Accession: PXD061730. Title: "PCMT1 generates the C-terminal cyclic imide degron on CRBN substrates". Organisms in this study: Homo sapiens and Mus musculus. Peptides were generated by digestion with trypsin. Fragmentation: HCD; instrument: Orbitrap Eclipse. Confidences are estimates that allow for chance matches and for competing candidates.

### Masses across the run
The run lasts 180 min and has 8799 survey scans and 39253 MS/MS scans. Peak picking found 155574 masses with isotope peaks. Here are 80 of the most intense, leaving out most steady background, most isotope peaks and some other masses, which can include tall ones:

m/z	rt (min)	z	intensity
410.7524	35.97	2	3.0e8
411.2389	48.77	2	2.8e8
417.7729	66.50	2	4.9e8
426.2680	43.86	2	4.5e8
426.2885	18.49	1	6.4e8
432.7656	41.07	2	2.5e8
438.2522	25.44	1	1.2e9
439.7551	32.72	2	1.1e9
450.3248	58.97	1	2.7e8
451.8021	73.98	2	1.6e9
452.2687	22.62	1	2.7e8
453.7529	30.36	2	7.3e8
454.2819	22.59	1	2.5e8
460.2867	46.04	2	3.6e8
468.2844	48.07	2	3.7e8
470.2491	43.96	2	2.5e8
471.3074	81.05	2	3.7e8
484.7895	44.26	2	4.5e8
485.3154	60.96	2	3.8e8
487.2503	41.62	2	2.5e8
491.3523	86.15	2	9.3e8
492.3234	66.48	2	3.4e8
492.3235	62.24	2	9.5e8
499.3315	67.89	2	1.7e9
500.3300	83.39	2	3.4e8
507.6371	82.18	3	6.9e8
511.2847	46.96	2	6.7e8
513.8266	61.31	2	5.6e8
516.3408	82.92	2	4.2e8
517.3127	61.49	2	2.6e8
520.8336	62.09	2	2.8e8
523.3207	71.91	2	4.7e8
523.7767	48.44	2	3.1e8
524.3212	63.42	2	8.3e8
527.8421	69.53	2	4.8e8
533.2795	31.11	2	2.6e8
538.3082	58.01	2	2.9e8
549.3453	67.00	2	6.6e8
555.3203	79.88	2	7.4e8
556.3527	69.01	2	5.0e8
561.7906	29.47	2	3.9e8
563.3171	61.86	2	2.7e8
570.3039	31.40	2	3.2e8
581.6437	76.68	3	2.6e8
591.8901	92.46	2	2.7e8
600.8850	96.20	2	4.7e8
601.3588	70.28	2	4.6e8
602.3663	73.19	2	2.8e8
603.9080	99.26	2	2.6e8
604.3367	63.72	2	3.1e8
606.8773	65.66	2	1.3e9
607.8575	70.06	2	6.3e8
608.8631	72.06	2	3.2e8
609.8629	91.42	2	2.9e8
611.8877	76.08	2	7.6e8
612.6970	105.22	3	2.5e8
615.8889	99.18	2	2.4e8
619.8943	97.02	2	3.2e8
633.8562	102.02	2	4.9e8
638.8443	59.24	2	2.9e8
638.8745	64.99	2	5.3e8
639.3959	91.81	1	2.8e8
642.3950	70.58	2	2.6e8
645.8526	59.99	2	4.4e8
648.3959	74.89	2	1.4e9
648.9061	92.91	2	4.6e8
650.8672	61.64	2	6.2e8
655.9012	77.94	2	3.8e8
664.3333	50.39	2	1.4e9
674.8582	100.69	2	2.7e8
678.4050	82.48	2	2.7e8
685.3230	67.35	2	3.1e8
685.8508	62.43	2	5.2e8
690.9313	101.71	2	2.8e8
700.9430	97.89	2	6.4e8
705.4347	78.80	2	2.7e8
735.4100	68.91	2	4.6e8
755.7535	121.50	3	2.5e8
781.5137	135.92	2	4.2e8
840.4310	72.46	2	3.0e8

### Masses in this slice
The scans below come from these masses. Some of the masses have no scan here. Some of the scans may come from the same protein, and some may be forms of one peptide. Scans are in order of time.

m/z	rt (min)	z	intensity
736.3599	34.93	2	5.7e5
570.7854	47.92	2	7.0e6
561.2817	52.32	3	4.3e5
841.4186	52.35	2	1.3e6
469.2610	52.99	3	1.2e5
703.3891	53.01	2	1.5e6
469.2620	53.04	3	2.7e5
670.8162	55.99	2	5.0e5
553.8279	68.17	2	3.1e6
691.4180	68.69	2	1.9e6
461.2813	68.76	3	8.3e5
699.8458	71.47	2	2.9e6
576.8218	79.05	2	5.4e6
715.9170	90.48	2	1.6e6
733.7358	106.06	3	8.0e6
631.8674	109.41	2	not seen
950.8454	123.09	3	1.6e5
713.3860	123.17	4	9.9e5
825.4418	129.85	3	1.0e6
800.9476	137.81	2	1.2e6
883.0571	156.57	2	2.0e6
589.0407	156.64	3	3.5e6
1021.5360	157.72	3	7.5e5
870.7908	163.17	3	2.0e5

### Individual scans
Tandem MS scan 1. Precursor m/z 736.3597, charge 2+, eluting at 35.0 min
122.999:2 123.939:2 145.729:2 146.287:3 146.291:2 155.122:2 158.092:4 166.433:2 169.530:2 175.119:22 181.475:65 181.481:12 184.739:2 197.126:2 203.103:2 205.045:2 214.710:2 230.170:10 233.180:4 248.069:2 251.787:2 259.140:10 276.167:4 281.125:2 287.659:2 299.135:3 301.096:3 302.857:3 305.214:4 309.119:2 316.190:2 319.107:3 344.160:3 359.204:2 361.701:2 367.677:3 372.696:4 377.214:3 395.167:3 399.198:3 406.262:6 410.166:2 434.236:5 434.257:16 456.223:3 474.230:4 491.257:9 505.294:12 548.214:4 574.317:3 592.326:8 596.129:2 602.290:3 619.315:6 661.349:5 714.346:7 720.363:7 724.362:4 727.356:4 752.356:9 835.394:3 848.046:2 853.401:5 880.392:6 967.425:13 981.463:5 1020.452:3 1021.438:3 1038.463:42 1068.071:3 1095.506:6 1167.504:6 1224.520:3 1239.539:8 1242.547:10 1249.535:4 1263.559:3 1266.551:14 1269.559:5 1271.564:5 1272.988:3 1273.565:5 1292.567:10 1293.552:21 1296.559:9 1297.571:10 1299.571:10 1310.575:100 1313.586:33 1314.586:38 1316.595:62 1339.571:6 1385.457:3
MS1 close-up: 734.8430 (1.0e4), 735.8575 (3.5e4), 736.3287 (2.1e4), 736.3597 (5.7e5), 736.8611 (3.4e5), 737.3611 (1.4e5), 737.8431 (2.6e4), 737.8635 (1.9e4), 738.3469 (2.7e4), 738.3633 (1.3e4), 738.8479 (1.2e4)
Match: [+304.2071]-EASC[+57.0215]TQGGTTR
Conf.: secure
From: Interleukin-1 receptor-associated kinase 1 (Irak1, Q62406)
Ion assignments:
158.092: y1-NH3
175.119: y1
259.140: y2-NH3
276.167: y2
301.096: internal-ASC[+57.0215]-H2O
305.214: intact tag
319.107: internal-ASC[+57.0215]
359.204: y3-H2O
377.214: y3
406.262: a1
434.236: y4
434.257: b1
474.230: y5-NH3
491.257: y5
505.294: b2
574.317: b3-H2O
592.326: b3
602.290: y6-NH3
619.315: y6
720.363: y7
724.362: a4
727.356: p-H2O++
752.356: b4
835.394: b5-H2O
853.401: b5
880.392: y8
967.425: y9
981.463: b6
1020.452: y10-H2O
1038.463: y10
1095.506: b8

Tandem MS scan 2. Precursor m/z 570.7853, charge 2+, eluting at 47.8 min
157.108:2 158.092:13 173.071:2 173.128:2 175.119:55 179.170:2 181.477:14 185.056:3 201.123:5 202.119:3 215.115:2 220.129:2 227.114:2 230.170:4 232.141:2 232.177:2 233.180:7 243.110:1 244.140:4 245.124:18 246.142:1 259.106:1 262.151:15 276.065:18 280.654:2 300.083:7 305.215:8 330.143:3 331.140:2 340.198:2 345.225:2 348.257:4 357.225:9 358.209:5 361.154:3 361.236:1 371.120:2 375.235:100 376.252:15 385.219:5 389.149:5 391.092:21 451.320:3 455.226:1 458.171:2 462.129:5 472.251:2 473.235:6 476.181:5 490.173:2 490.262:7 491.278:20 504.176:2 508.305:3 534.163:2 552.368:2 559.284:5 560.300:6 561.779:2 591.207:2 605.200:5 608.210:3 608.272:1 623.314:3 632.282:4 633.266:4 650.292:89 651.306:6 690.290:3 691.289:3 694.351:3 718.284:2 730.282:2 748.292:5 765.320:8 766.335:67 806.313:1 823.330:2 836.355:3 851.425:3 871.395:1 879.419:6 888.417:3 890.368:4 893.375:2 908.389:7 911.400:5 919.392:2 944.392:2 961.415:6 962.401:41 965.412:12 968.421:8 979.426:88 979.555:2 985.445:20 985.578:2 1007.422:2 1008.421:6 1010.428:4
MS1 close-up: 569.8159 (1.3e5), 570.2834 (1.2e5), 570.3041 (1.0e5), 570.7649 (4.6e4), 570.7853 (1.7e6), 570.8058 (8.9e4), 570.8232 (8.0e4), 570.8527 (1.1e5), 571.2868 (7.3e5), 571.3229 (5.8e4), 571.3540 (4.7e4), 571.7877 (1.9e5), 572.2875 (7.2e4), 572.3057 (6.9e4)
Match: [+304.2071]-ADC[+57.0215]DISR
Conf.: secure
From: Myosin phosphatase Rho-interacting protein (Mprip, Q5SWZ5)
Ion assignments:
157.108: y1-H2O
158.092: y1-NH3
173.128: internal-IS-CO
175.119: y1
201.123: internal-IS
244.140: y2-H2O
245.124: y2-NH3
262.151: y2
276.065: internal-DC[+57.0215]
305.215: intact tag
348.257: a1
357.225: y3-H2O
358.209: y3-NH3
375.235: y3
376.252: b1
389.149: internal-C[+57.0215]DI
391.092: internal-DC[+57.0215]D
472.251: y4-H2O
473.235: y4-NH3
476.181: internal-C[+57.0215]DIS
490.262: y4
491.278: b2
504.176: internal-DC[+57.0215]DI
561.779: p-H2O++
623.314: a3
632.282: y5-H2O
633.266: y5-NH3
650.292: y5
651.306: b3
748.292: y6-NH3
765.320: y6
766.335: b4
851.425: a5
879.419: b5

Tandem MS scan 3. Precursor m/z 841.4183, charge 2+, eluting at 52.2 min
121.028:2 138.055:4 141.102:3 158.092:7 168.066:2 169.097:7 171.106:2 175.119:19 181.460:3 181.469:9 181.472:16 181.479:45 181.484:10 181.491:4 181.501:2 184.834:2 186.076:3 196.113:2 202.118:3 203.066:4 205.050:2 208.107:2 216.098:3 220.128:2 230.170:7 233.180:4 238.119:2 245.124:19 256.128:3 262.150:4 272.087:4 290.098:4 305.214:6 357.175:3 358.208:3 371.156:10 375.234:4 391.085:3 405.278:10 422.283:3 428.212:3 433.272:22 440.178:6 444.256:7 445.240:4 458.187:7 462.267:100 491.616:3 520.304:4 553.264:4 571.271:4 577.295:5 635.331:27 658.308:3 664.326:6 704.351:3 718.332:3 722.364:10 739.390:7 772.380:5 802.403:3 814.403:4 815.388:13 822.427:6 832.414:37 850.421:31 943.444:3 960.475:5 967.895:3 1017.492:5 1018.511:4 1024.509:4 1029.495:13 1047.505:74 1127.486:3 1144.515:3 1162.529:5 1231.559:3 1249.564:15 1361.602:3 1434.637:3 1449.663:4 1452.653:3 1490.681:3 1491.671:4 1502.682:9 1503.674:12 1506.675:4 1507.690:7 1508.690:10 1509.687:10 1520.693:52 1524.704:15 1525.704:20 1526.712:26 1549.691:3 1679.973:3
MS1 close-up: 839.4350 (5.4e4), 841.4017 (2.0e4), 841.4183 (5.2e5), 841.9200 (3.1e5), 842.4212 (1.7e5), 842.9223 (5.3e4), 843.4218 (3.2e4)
Match: [+304.2071]-QSDSQPASDSLSR
Conf.: secure
From: Pleckstrin homology domain-containing family A member 1 (Plekha1, Q8BUL6)
Ion assignments:
141.102: internal-PA-CO
158.092: y1-NH3
169.097: internal-PA
175.119: y1
203.066: internal-SD
216.098: internal-SQ
238.119: internal-PAS-H2O
245.124: y2-NH3
256.128: internal-PAS
262.150: y2
272.087: internal-SDS-H2O
290.098: internal-SDS
305.214: intact tag
358.208: y3-NH3
371.156: internal-PASD
375.234: y3
405.278: a1
433.272: b1
444.256: y4-H2O
445.240: y4-NH3
458.187: internal-PASDS
462.267: y4
520.304: b2
571.271: internal-PASDSL
577.295: y5
635.331: b3
664.326: y6
704.351: b4-H2O
718.332: y7-NH3
722.364: b4
814.403: y8-H2O
815.388: y8-NH3
822.427: a5
832.414: y8
850.421: b5
943.444: y9-NH3
960.475: y9
1018.511: b7
1029.495: y10-H2O
1047.505: y10
1144.515: y11-H2O
1162.529: y11
1231.559: y12-H2O
1249.564: y12
1490.681: b12-NH3
1491.671: b12-NH3 M+1

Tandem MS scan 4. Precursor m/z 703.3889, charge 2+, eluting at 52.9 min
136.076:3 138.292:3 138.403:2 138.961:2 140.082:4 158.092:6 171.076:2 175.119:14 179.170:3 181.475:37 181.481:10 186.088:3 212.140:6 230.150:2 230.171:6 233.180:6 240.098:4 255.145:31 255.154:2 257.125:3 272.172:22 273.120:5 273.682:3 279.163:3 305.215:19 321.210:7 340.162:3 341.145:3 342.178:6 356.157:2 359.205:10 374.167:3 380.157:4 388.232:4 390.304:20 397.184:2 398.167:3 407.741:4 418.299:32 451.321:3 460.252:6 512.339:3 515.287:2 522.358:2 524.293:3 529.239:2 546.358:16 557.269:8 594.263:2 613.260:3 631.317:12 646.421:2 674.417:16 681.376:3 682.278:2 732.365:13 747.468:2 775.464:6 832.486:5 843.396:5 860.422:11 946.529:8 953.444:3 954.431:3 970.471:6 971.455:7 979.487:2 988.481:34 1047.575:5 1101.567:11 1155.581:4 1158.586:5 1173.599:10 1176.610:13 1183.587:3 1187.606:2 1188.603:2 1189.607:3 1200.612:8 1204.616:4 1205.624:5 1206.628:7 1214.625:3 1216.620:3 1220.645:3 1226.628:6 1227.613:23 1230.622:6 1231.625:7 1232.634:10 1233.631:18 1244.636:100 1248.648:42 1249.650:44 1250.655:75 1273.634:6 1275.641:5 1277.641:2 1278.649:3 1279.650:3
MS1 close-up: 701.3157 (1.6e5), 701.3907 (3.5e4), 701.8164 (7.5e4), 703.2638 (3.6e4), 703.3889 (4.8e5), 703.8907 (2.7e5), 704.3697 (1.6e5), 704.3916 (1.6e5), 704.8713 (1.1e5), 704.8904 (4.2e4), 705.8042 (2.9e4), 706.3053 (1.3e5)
Match: [+304.2071]-IQQTGNTSPR
Conf.: secure
From: Casein kinase I isoform epsilon (Csnk1e, Q9JMK2)
Ion assignments:
158.092: y1-NH3
175.119: y1
255.145: y2-NH3
272.172: y2
273.120: internal-TGN
305.215: intact tag
342.178: y3-NH3
359.205: y3
374.167: internal-TGNT
390.304: a1
418.299: b1
460.252: y4
546.358: b2
557.269: y5-NH3
631.317: y6
646.421: a3
674.417: b3
732.365: y7
747.468: a4
775.464: b4
832.486: b5
843.396: y8-NH3
860.422: y8
946.529: b6
970.471: y9-H2O
971.455: y9-NH3
988.481: y9
1047.575: b7
1214.625: b9-NH3

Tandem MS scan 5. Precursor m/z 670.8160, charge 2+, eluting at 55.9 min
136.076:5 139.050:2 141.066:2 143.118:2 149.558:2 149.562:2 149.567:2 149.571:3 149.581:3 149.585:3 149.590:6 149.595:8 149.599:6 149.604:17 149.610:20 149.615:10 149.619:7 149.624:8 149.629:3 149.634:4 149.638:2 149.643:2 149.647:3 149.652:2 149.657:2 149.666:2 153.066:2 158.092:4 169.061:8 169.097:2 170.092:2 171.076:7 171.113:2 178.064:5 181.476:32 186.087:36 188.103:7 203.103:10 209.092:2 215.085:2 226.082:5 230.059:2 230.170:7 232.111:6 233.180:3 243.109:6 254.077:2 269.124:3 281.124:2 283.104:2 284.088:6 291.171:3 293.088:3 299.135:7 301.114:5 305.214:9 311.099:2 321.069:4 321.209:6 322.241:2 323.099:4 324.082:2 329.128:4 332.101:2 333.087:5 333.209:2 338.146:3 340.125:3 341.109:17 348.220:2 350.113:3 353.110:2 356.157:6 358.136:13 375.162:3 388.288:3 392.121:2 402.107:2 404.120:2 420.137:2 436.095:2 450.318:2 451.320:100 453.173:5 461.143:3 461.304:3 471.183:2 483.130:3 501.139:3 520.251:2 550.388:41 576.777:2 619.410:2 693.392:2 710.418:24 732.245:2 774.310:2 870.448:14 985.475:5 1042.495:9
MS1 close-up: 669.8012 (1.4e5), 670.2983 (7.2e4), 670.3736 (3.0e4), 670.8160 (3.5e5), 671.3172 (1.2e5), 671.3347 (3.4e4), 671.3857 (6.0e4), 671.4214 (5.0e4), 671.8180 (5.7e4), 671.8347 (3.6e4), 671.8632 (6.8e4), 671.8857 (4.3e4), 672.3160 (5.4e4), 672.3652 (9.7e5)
Match: [+42.0106]-AGQGDC[+57.0215]C[+57.0215]VK[+304.2071]
Conf.: secure
From: Kinesin-like protein KIF21B (Kif21b, Q9QXL1)
Ion assignments:
153.066: b2-H2O
171.076: b2
243.109: internal-GQG
281.124: b3-H2O
299.135: b3
301.114: internal-QGD
305.214: intact tag
333.087: internal-GDC[+57.0215]
338.146: b4-H2O
356.157: b4
358.136: internal-GQGD
420.137: internal-C[+57.0215]C[+57.0215]V
436.095: internal-DC[+57.0215]C[+57.0215]
451.320: y1
453.173: b5-H2O
461.143: internal-QGDC[+57.0215]
471.183: b5
550.388: y2
576.777: y7-H2O++
693.392: y3-NH3
710.418: y3
870.448: y4
985.475: y5
1042.495: y6

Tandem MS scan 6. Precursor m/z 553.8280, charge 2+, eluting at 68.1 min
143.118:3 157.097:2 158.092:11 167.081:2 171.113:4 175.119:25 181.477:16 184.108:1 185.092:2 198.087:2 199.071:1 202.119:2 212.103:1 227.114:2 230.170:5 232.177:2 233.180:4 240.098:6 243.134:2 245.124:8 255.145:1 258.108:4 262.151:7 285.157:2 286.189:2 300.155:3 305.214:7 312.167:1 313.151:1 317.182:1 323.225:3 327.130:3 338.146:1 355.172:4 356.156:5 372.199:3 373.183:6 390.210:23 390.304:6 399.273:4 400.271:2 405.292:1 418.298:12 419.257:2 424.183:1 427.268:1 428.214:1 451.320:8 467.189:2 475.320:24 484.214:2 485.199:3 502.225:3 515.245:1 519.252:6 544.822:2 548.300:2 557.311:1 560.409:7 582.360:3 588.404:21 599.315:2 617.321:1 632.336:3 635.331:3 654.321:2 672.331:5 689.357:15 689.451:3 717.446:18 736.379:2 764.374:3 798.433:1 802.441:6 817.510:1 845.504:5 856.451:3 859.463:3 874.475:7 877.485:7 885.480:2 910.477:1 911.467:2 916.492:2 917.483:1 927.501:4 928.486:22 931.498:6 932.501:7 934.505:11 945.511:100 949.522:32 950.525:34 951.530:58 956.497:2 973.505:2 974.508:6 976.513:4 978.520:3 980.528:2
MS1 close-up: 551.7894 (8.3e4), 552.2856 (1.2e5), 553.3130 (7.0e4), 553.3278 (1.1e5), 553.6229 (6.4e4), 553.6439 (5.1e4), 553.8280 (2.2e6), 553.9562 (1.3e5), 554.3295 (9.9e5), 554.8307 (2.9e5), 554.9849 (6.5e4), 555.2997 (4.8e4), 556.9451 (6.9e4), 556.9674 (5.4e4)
Match: [+304.2071]-LGIEQSR
Conf.: secure
From: Casein kinase I isoform epsilon (Csnk1e, Q9JMK2) (or a close relative)
Ion assignments:
158.092: y1-NH3
175.119: y1
245.124: y2-NH3
262.151: y2
300.155: internal-GIE
305.214: intact tag
372.199: y3-H2O
373.183: y3-NH3
390.210: y3
390.304: a1
418.298: b1
428.214: internal-GIEQ
475.320: b2
502.225: y4-NH3
519.252: y4
544.822: p-H2O++
560.409: a3
588.404: b3
632.336: y5
672.331: y6-NH3
689.357: y6
689.451: a4
717.446: b4
817.510: a5
845.504: b5

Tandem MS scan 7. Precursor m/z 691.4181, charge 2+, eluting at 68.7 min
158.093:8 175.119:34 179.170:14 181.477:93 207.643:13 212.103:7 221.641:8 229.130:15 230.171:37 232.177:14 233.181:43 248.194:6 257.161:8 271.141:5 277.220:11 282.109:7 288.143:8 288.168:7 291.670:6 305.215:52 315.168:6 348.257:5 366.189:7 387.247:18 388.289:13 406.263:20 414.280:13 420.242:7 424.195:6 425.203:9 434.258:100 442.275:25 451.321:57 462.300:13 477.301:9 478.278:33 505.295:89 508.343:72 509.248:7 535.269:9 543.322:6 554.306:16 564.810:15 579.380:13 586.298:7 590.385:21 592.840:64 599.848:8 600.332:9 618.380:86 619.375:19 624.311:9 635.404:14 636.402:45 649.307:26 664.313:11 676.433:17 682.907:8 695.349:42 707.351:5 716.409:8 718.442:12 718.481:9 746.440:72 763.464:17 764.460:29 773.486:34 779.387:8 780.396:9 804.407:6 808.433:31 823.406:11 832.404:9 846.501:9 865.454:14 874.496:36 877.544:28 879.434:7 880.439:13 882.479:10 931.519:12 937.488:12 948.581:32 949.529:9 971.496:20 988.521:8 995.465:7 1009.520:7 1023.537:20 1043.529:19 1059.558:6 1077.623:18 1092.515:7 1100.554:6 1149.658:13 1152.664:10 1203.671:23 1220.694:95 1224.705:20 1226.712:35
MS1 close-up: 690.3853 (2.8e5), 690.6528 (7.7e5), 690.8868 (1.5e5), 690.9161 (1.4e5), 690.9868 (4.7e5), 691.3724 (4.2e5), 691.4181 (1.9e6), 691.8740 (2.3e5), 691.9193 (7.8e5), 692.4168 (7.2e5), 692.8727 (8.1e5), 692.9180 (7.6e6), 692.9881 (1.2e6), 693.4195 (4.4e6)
Match: [+304.2071]-EALQQGK[+304.2071]
Conf.: secure
From: Pre-B-cell leukemia transcription factor-interacting protein 1 (Pbxip1, Q3TVI8)
Ion assignments:
305.215: intact tag
406.263: a1
434.258: b1
451.321: y1
477.301: a2
505.295: b2
508.343: y2
590.385: a3
618.380: b3
619.375: y3-NH3
636.402: y3
682.907: p-NH3++
718.442: a4
746.440: b4
764.460: y4
846.501: a5
874.496: b5
877.544: y5
931.519: b6
948.581: y6

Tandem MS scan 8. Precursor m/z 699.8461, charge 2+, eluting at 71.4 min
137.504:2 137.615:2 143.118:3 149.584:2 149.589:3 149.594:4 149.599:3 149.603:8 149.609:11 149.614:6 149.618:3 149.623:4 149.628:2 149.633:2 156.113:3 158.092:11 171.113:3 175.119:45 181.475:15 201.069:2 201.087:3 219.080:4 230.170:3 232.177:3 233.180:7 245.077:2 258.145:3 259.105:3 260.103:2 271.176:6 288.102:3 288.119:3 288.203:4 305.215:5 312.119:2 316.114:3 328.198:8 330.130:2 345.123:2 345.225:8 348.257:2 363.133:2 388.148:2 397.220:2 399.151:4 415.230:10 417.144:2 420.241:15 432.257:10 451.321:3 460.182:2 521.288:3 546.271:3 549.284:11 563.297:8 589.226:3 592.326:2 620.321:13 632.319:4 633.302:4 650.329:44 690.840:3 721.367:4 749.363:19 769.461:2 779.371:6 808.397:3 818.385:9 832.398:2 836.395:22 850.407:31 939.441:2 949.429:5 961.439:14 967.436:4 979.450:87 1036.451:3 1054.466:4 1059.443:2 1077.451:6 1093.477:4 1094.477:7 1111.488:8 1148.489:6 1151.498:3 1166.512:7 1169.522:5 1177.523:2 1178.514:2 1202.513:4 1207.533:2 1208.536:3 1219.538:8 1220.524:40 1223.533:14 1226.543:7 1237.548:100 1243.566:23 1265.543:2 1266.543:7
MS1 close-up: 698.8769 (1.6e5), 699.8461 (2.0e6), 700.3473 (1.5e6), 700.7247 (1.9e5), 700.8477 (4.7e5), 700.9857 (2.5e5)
Match: [+304.2071]-DEAESMSGLR
Conf.: secure
From: Myosin phosphatase Rho-interacting protein (Mprip, Q5SWZ5)
Ion assignments:
143.118: internal-GL-CO
158.092: y1-NH3
171.113: internal-GL
175.119: y1
201.069: internal-SM-H2O
201.087: internal-EA
219.080: internal-SM
258.145: internal-SGL
271.176: y2-NH3
288.119: internal-AES
288.203: y2
305.215: intact tag
312.119: internal-EAE-H2O
328.198: y3-NH3
330.130: internal-EAE
345.225: y3
363.133: internal-SMSG
415.230: y4-NH3
420.241: b1
432.257: y4
521.288: a2
546.271: y5-NH3
549.284: b2
563.297: y5
592.326: a3
620.321: b3
632.319: y6-H2O
633.302: y6-NH3
650.329: y6
690.840: p-H2O++
721.367: a4
749.363: b4
779.371: y7
808.397: a5
818.385: b5-H2O
832.398: y8-H2O
836.395: b5
850.407: y8
939.441: a6
949.429: b6-H2O
961.439: y9-H2O
967.436: b6
979.450: y9
1036.451: b7-H2O
1054.466: b7
1093.477: b8-H2O
1111.488: b8

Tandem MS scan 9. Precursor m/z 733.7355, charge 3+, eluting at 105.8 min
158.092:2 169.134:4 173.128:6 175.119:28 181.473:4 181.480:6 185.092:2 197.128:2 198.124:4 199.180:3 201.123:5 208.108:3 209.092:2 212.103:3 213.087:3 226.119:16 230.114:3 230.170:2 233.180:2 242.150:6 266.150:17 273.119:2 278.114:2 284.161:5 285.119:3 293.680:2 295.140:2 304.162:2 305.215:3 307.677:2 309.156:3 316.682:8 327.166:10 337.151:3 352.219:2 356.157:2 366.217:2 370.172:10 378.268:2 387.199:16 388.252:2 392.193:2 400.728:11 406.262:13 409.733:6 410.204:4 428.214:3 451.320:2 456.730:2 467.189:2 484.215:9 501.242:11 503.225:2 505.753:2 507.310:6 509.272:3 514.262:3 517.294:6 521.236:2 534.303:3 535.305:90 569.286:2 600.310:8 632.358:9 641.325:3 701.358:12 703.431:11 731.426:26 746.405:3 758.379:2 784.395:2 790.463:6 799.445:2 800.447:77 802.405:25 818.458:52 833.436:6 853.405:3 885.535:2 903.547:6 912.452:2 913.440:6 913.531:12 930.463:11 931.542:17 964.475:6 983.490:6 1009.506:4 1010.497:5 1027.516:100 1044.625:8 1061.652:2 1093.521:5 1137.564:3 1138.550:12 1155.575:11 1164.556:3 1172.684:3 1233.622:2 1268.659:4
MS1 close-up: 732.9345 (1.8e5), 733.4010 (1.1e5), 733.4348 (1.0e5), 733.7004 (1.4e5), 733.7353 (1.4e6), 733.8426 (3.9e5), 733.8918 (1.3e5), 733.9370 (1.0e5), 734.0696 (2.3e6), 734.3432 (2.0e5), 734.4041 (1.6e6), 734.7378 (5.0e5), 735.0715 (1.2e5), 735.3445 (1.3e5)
Match: [+304.2071]-TEPVSILQPQTTVNPDR
Conf.: secure
From: RNA-binding protein Nova-1 (Nova1, Q9JKN6)
Ion assignments:
158.092: y1-NH3
169.134: internal-PV-CO
173.128: internal-SI-CO
175.119: y1
185.092: internal-PD-CO
197.128: internal-PV
198.124: internal-QP-CO
201.123: internal-SI
212.103: internal-NP
213.087: internal-PD
226.119: internal-QP
230.114: internal-QT
242.150: internal-LQ
266.150: internal-PVS-H2O
273.119: y2-NH3
284.161: internal-PVS
305.215: intact tag
309.156: internal-PQT-H2O
327.166: internal-PQT
370.172: y3-NH3
378.268: a1
387.199: y3
406.262: b1
428.214: internal-PQTT
456.730: y8-H2O++
484.215: y4-NH3
501.242: y4
505.753: y9-NH3++
507.310: a2
514.262: y9++
517.294: b2-H2O
535.305: b2
569.286: y10-H2O++
600.310: y5
632.358: b3
641.325: internal-PQTTVN
701.358: y6
703.431: a4
731.426: b4
784.395: y7-H2O
790.463: a5
800.447: b5-H2O
802.405: y7
818.458: b5
903.547: a6
912.452: y8-H2O
913.440: y8-NH3
913.531: b6-H2O
930.463: y8
931.542: b6
1009.506: y9-H2O
1010.497: y9-NH3
1027.516: y9
1044.625: b7
1137.564: y10-H2O
1138.550: y10-NH3
1155.575: y10
1172.684: b8
1268.659: y11

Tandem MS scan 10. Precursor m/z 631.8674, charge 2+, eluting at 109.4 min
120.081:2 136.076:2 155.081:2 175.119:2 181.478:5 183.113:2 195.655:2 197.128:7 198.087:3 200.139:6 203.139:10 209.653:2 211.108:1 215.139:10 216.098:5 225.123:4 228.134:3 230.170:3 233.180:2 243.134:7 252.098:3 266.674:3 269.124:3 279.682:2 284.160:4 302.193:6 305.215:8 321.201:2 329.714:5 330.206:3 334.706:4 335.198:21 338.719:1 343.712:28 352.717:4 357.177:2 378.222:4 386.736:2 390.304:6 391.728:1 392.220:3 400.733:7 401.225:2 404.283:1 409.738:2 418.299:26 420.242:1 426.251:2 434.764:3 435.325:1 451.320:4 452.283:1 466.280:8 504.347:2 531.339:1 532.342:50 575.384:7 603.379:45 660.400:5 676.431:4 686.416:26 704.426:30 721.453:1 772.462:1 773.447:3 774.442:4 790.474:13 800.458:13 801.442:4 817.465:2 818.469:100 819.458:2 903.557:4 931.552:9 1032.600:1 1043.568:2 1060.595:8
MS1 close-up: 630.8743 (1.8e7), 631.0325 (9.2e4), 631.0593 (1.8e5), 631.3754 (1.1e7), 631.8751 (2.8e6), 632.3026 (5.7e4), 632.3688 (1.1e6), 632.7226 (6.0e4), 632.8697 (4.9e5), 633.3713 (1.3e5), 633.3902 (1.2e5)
Match: [+304.2071]-LNATNIELA
Conf.: secure
From: Proteasome subunit alpha type-5 (Psma5, Q9Z2U1)
Ion assignments:
198.087: internal-TN-H2O
200.139: internal-NI-CO
203.139: y2
215.139: internal-IE-CO
216.098: internal-TN
225.123: internal-IE-H2O
228.134: internal-NI
243.134: internal-IE
305.215: intact tag
357.177: internal-NIE
390.304: a1
418.299: b1
504.347: a2
532.342: b2
575.384: a3
603.379: b3
676.431: a4
686.416: b4-H2O
704.426: b4
790.474: a5
800.458: b5-H2O
801.442: b5-NH3
818.469: b5
903.557: a6
931.552: b6
1032.600: a7
1043.568: b7-NH3
1060.595: b7

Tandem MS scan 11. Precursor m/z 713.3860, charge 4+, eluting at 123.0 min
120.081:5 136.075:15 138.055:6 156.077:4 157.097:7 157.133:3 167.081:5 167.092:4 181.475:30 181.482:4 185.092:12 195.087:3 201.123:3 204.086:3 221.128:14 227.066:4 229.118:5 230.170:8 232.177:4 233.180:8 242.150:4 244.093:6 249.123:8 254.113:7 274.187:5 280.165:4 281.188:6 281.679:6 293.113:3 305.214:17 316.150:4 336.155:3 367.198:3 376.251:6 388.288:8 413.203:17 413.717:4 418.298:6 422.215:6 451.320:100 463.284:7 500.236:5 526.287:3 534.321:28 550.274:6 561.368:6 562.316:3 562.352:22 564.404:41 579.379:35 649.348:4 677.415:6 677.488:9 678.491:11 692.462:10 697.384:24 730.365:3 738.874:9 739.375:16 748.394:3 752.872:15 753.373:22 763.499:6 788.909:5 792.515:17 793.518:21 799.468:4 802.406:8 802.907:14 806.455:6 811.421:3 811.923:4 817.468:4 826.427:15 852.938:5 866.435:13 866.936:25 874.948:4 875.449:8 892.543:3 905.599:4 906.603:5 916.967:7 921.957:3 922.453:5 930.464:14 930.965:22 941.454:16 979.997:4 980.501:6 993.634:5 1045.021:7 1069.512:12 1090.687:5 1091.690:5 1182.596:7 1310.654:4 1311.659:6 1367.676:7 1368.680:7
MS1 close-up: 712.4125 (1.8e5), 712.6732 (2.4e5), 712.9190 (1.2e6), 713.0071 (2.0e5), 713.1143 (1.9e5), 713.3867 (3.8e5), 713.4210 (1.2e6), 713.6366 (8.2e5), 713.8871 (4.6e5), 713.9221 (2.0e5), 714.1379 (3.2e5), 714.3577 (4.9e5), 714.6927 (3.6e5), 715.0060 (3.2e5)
Match: [+304.2071]-ASAYEDQLQGHVQQVEALQK[+304.2071]
Conf.: secure
From: Myosin phosphatase Rho-interacting protein (Mprip, Q5SWZ5)
Ion assignments:
136.075: Y immonium
281.679: y2-NH3++
305.214: intact tag
376.251: b1
422.215: internal-QGHV
451.320: y1
463.284: b2
534.321: b3
561.368: y2-H2O
562.352: y2-NH3
579.379: y2
692.462: y3
697.384: b4
752.872: b11++
753.373: b11++ M+1
763.499: y4
802.406: b12++
802.907: b12++ M+1
826.427: b5
866.435: b13++
866.936: b13++ M+1
892.543: y5
921.957: b14-NH3++
922.453: b14-NH3++ M+1
930.464: b14++
930.965: b14++ M+1
941.454: b6
979.997: b15++
980.501: b15++ M+1
1069.512: b7
1182.596: b8
1310.654: b9
1311.659: b9 M+1
1367.676: b10
1368.680: b10 M+1

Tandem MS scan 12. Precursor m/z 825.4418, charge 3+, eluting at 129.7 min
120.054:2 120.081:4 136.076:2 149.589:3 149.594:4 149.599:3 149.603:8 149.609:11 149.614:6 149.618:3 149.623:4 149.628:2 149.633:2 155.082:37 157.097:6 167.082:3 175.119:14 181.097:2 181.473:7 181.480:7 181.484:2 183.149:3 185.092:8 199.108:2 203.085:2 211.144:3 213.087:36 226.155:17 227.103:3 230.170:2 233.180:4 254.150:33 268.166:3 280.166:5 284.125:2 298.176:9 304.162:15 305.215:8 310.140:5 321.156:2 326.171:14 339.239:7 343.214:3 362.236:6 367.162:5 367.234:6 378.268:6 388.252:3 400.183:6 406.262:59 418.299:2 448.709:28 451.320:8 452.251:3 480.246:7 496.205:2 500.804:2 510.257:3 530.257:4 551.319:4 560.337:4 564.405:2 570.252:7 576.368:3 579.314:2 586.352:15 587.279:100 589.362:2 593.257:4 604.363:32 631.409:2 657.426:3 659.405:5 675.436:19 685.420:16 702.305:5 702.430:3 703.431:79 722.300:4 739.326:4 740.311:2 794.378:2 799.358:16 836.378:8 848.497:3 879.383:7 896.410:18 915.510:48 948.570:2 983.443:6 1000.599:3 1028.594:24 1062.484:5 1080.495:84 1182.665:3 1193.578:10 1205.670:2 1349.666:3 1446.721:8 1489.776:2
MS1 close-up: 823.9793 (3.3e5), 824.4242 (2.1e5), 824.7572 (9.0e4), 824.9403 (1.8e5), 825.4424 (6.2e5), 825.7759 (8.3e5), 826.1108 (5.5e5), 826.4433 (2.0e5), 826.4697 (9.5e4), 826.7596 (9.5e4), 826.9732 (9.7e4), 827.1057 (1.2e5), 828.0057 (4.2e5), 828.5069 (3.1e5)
Match: [+304.2071]-TPTVPDLPGVLPSPPDGPEER
Conf.: secure
From: Protein MTSS 1 (Mtss1, Q8R1S4)
Ion assignments:
155.082: internal-PG
157.097: internal-GV
167.082: internal-PS-H2O
175.119: y1
181.097: internal-PT-H2O
183.149: internal-LP-CO
185.092: internal-PS
199.108: internal-PT
211.144: internal-LP
213.087: internal-PD
227.103: internal-PE
254.150: internal-PGV
268.166: internal-LPG
280.166: internal-PTV-H2O
284.125: internal-GPE
298.176: internal-PTV
304.162: y2
305.215: intact tag
310.140: internal-PPD
326.171: internal-PDL
367.162: internal-PPDG
367.234: internal-LPGV
378.268: a1
400.183: y7++
406.262: b1
448.709: y8++
480.246: internal-PDLPG
496.205: internal-PDGPE
510.257: internal-PTVPD
530.257: y4
551.319: internal-PGVLPS
570.252: y5-NH3
576.368: a3
579.314: internal-PDLPGV
586.352: b3-H2O
587.279: y5
593.257: internal-PPDGPE
604.363: b3
675.436: a4
685.420: b4-H2O
702.305: y6
703.431: b4
799.358: y7
879.383: y8-NH3
896.410: y8
915.510: b6
983.443: y9
1000.599: a7
1028.594: b7
1062.484: y10-H2O
1080.495: y10
1182.665: b9
1193.578: y11
1349.666: y13
1446.721: y14

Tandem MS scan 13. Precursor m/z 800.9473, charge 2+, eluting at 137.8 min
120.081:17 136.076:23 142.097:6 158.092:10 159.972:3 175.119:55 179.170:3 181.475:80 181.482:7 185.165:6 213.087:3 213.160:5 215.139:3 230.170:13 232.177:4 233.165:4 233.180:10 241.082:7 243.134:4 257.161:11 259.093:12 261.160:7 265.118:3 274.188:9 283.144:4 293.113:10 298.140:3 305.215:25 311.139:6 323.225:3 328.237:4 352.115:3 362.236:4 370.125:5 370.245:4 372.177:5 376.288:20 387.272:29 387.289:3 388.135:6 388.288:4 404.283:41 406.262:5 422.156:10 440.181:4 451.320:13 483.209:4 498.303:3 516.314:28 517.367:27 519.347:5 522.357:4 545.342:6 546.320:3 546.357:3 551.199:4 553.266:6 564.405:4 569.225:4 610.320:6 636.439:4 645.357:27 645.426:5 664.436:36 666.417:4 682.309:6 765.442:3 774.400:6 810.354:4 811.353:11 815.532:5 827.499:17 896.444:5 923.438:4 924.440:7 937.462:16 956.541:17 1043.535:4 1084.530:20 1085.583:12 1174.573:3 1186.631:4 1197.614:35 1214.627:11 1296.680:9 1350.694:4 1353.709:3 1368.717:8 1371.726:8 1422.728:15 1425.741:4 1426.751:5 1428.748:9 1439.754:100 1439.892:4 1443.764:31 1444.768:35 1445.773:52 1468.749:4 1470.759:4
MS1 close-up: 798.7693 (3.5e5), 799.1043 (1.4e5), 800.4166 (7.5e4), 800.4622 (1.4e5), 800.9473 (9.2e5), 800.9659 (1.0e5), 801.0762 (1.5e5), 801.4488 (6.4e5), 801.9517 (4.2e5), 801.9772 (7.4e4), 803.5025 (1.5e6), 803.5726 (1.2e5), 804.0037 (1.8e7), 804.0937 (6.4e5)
Match: [+304.2071]-VLFYEEELVR
Conf.: secure
From: Serine/threonine-protein kinase MRCK beta (Cdc42bpb, Q7TT50)
Ion assignments:
120.081: F immonium
136.076: Y immonium
158.092: y1-NH3
175.119: y1
185.165: internal-LV-CO
213.160: internal-LV
215.139: internal-EL-CO
233.165: internal-LF-CO
241.082: internal-EE-H2O
243.134: internal-EL
257.161: y2-NH3
259.093: internal-EE
261.160: internal-LF
265.118: internal-YE-CO
274.188: y2
283.144: internal-FY-CO
293.113: internal-YE
305.215: intact tag
311.139: internal-FY
370.125: internal-EEE-H2O
370.245: y3-NH3
372.177: internal-EEL
376.288: a1
387.272: y3
388.135: internal-EEE
404.283: b1
422.156: internal-YEE
440.181: internal-FYE
498.303: y4-H2O
516.314: y4
517.367: b2
551.199: internal-YEEE
553.266: internal-LFYE
569.225: internal-FYEE
636.439: a3
645.357: y5
664.436: b3
774.400: y6
827.499: b4
937.462: y7
956.541: b5
1084.530: y8
1085.583: b6
1186.631: a7
1197.614: y9
1214.627: b7

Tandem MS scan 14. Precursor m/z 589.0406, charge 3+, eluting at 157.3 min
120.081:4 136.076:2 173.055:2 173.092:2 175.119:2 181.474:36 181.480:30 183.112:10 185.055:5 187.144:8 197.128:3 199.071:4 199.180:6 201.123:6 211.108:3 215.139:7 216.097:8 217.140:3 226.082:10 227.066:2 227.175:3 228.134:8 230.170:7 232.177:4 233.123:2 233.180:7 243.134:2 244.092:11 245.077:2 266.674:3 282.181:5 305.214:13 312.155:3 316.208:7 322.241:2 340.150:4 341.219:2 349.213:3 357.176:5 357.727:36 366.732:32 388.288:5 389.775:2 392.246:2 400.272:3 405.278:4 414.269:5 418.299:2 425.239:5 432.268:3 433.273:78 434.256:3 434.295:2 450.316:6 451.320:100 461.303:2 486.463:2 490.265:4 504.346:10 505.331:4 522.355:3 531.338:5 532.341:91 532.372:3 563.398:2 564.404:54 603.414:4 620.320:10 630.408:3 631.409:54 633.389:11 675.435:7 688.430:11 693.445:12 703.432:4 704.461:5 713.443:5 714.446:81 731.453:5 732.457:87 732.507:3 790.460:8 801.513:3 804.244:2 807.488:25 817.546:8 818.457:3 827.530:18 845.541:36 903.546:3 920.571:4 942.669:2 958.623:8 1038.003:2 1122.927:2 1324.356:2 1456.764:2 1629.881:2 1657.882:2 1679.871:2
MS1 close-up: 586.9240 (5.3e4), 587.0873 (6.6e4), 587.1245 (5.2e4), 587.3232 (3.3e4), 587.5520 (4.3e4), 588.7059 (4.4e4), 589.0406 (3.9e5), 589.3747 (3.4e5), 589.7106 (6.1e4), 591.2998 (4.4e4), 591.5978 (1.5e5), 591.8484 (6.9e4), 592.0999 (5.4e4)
Match: [+304.2071]-QVVTLLNELK[+304.2071]
Conf.: secure
From: 3-ketoacyl-CoA thiolase A, peroxisomal (Acaa1a, Q921H8) (or a close relative)
Ion assignments:
183.112: internal-VT-H2O
187.144: internal-TL-CO
197.128: internal-TL-H2O
199.180: internal-LL-CO
201.123: internal-VT
215.139: internal-TL
216.097: internal-NE-CO
226.082: internal-NE-H2O
227.175: internal-LL
228.134: internal-LN
243.134: internal-EL
244.092: internal-NE
305.214: intact tag
341.219: internal-LLN
357.176: internal-LNE
405.278: a1
433.273: b1
434.295: y1-NH3
451.320: y1
504.346: a2
532.341: b2
564.404: y2
603.414: a3
631.409: b3
675.435: y3-H2O
693.445: y3
704.461: a4
714.446: b4-H2O
732.457: b4
790.460: y4-NH3
807.488: y4
817.546: a5
827.530: b5-H2O
845.541: b5
903.546: y5-NH3
920.571: y5
958.623: b6

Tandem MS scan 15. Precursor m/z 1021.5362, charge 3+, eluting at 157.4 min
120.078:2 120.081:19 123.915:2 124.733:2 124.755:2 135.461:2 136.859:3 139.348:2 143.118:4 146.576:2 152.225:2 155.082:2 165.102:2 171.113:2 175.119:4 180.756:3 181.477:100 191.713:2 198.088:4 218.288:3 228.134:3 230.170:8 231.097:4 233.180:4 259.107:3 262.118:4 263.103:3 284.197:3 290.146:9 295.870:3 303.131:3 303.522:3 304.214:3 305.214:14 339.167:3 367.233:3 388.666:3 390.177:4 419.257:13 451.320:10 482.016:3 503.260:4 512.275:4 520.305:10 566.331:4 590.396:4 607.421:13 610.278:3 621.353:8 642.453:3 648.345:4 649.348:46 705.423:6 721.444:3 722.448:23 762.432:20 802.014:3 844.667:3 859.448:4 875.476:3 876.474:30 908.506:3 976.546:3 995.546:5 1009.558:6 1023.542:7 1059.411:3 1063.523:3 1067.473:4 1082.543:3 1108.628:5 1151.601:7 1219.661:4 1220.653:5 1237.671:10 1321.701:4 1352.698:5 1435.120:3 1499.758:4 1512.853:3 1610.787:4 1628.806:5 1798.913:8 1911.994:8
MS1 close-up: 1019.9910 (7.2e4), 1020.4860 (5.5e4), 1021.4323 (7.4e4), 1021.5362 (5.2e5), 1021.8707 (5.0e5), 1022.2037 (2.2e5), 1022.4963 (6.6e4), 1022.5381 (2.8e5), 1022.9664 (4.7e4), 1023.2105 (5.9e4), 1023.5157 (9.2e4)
Match: [+304.2071]-NTEINFQLGIEFDEVTADDRK[+304.2071]
Conf.: secure
From: Fatty acid-binding protein, heart (Fabp3, P11404)
Ion assignments:
120.081: F immonium
143.118: internal-LG-CO
171.113: internal-LG
228.134: internal-IN
231.097: internal-TE
262.118: internal-NF
263.103: internal-FD
284.197: internal-LGI
304.214: y2++
305.214: intact tag
390.177: internal-NFQ
419.257: b1
451.320: y1
503.260: internal-INFQ
520.305: b2
590.396: y2-NH3
607.421: y2
621.353: a3
649.348: b3
705.423: y3-NH3
722.448: y3
762.432: b4
859.448: b5-NH3
876.474: b5
908.506: y5
995.546: a6
1009.558: y6
1023.542: b6
1108.628: y7
1151.601: b7
1219.661: y8-H2O
1220.653: y8-NH3
1237.671: y8
1321.701: b9
1352.698: y9
1499.758: y10
1610.787: y11-H2O
1628.806: y11
1798.913: y13
1911.994: y14

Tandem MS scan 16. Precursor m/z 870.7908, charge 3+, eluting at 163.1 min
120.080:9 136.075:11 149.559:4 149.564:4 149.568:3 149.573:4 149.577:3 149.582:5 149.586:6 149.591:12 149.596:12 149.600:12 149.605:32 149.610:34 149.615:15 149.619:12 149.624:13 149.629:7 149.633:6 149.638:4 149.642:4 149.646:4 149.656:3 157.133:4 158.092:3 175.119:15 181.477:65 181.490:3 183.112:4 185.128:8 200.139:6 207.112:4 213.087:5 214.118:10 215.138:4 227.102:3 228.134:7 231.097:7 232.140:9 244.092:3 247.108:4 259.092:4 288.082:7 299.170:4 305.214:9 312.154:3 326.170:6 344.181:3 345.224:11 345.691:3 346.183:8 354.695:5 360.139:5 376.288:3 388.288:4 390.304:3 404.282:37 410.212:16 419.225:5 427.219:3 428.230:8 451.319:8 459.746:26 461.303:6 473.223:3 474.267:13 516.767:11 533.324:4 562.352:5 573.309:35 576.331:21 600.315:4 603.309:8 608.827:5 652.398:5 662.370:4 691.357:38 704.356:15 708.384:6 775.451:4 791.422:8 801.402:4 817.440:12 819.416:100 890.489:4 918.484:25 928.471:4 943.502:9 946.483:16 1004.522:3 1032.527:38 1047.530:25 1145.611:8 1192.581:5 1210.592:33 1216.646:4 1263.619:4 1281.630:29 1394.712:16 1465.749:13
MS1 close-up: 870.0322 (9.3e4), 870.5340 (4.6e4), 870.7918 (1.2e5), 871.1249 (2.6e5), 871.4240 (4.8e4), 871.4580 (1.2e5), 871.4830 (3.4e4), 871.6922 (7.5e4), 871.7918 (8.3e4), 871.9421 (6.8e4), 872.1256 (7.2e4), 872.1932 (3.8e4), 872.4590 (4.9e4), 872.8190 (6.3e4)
Match: [+304.2071]-VGDDQVNLALAYTELTEELGR
Conf.: secure
From: TANK-binding kinase 1-binding protein 1 (Tbkbp1, A2A9T0)
Ion assignments:
136.075: Y immonium
157.133: internal-LA-CO
158.092: y1-NH3
175.119: y1
185.128: internal-LA
200.139: internal-QV-CO
213.087: internal-TE-H2O
214.118: internal-VN
215.138: internal-LT
228.134: internal-QV
231.097: internal-TE
232.140: y2
244.092: internal-DQ
259.092: internal-EE
288.082: internal-GDD
299.170: internal-NLA
305.214: intact tag
326.170: internal-TEL-H2O
344.181: internal-TEL
345.224: y3
360.139: internal-TEE
376.288: a1
404.282: b1
419.225: internal-ALAY
461.303: b2
473.223: internal-ELTE
474.267: y4
576.331: b3
603.309: y5
691.357: b4
704.356: y6
791.422: a5
801.402: b5-H2O
817.440: y7
819.416: b5
890.489: a6
918.484: b6
928.471: y8-H2O
946.483: y8
1032.527: b7
1047.530: y9
1145.611: b8
1192.581: y10-H2O
1210.592: y10
1216.646: b9
1263.619: y11-H2O
1281.630: y11
1394.712: y12
1465.749: y13

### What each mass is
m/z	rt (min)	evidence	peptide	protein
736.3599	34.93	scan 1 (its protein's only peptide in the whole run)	[+304.2071]-EASC[+57.0215]TQGGTTR	Irak1 (rests on one peptide)
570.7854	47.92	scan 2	[+304.2071]-ADC[+57.0215]DISR	Mprip
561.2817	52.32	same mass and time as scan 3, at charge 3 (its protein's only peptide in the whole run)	[+304.2071]-QSDSQPASDSLSR	Plekha1 (rests on one peptide)
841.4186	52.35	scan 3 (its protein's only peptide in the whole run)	[+304.2071]-QSDSQPASDSLSR	Plekha1 (rests on one peptide)
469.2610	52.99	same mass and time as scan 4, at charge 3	[+304.2071]-IQQTGNTSPR	Csnk1e
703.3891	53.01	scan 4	[+304.2071]-IQQTGNTSPR	Csnk1e
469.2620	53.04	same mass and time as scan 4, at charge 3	[+304.2071]-IQQTGNTSPR	Csnk1e
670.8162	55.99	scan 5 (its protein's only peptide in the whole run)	[+42.0106]-AGQGDC[+57.0215]C[+57.0215]VK[+304.2071]	Kif21b (rests on one peptide)
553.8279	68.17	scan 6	[+304.2071]-LGIEQSR	Csnk1e (or a close relative)
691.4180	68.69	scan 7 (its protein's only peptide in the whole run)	[+304.2071]-EALQQGK[+304.2071]	Pbxip1 (rests on one peptide)
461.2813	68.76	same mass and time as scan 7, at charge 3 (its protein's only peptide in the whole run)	[+304.2071]-EALQQGK[+304.2071]	Pbxip1 (rests on one peptide)
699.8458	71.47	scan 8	[+304.2071]-DEAESMSGLR	Mprip
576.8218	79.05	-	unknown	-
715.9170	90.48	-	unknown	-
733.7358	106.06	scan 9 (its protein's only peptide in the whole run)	[+304.2071]-TEPVSILQPQTTVNPDR	Nova1 (rests on one peptide)
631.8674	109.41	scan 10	[+304.2071]-LNATNIELA	Psma5
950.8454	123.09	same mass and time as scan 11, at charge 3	[+304.2071]-ASAYEDQLQGHVQQVEALQK[+304.2071]	Mprip
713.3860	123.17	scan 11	[+304.2071]-ASAYEDQLQGHVQQVEALQK[+304.2071]	Mprip
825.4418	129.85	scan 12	[+304.2071]-TPTVPDLPGVLPSPPDGPEER	Mtss1
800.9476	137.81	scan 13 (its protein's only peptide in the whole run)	[+304.2071]-VLFYEEELVR	Cdc42bpb (rests on one peptide)
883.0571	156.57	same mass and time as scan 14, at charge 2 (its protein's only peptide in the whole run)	[+304.2071]-QVVTLLNELK[+304.2071]	Acaa1a (or a close relative) (rests on one peptide)
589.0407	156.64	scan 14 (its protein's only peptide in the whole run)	[+304.2071]-QVVTLLNELK[+304.2071]	Acaa1a (or a close relative) (rests on one peptide)
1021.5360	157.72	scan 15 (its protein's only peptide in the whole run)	[+304.2071]-NTEINFQLGIEFDEVTADDRK[+304.2071]	Fabp3 (rests on one peptide)
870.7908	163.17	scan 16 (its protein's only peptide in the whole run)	[+304.2071]-VGDDQVNLALAYTELTEELGR	Tbkbp1 (rests on one peptide)

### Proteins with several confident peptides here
- Scans 2, 8 and 11: 3 peptides of Myosin phosphatase Rho-interacting protein (Mprip, Q5SWZ5). These scans cover residues 892-911, 1902-1911 and 2186-2192 of its 2269 residues.
- Scans 4 and 6: 2 peptides of Casein kinase I isoform epsilon (Csnk1e, Q9JMK2). These scans cover residues 186-192 and 356-365 of its 416 residues. 1 of the peptides could also come from a close relative.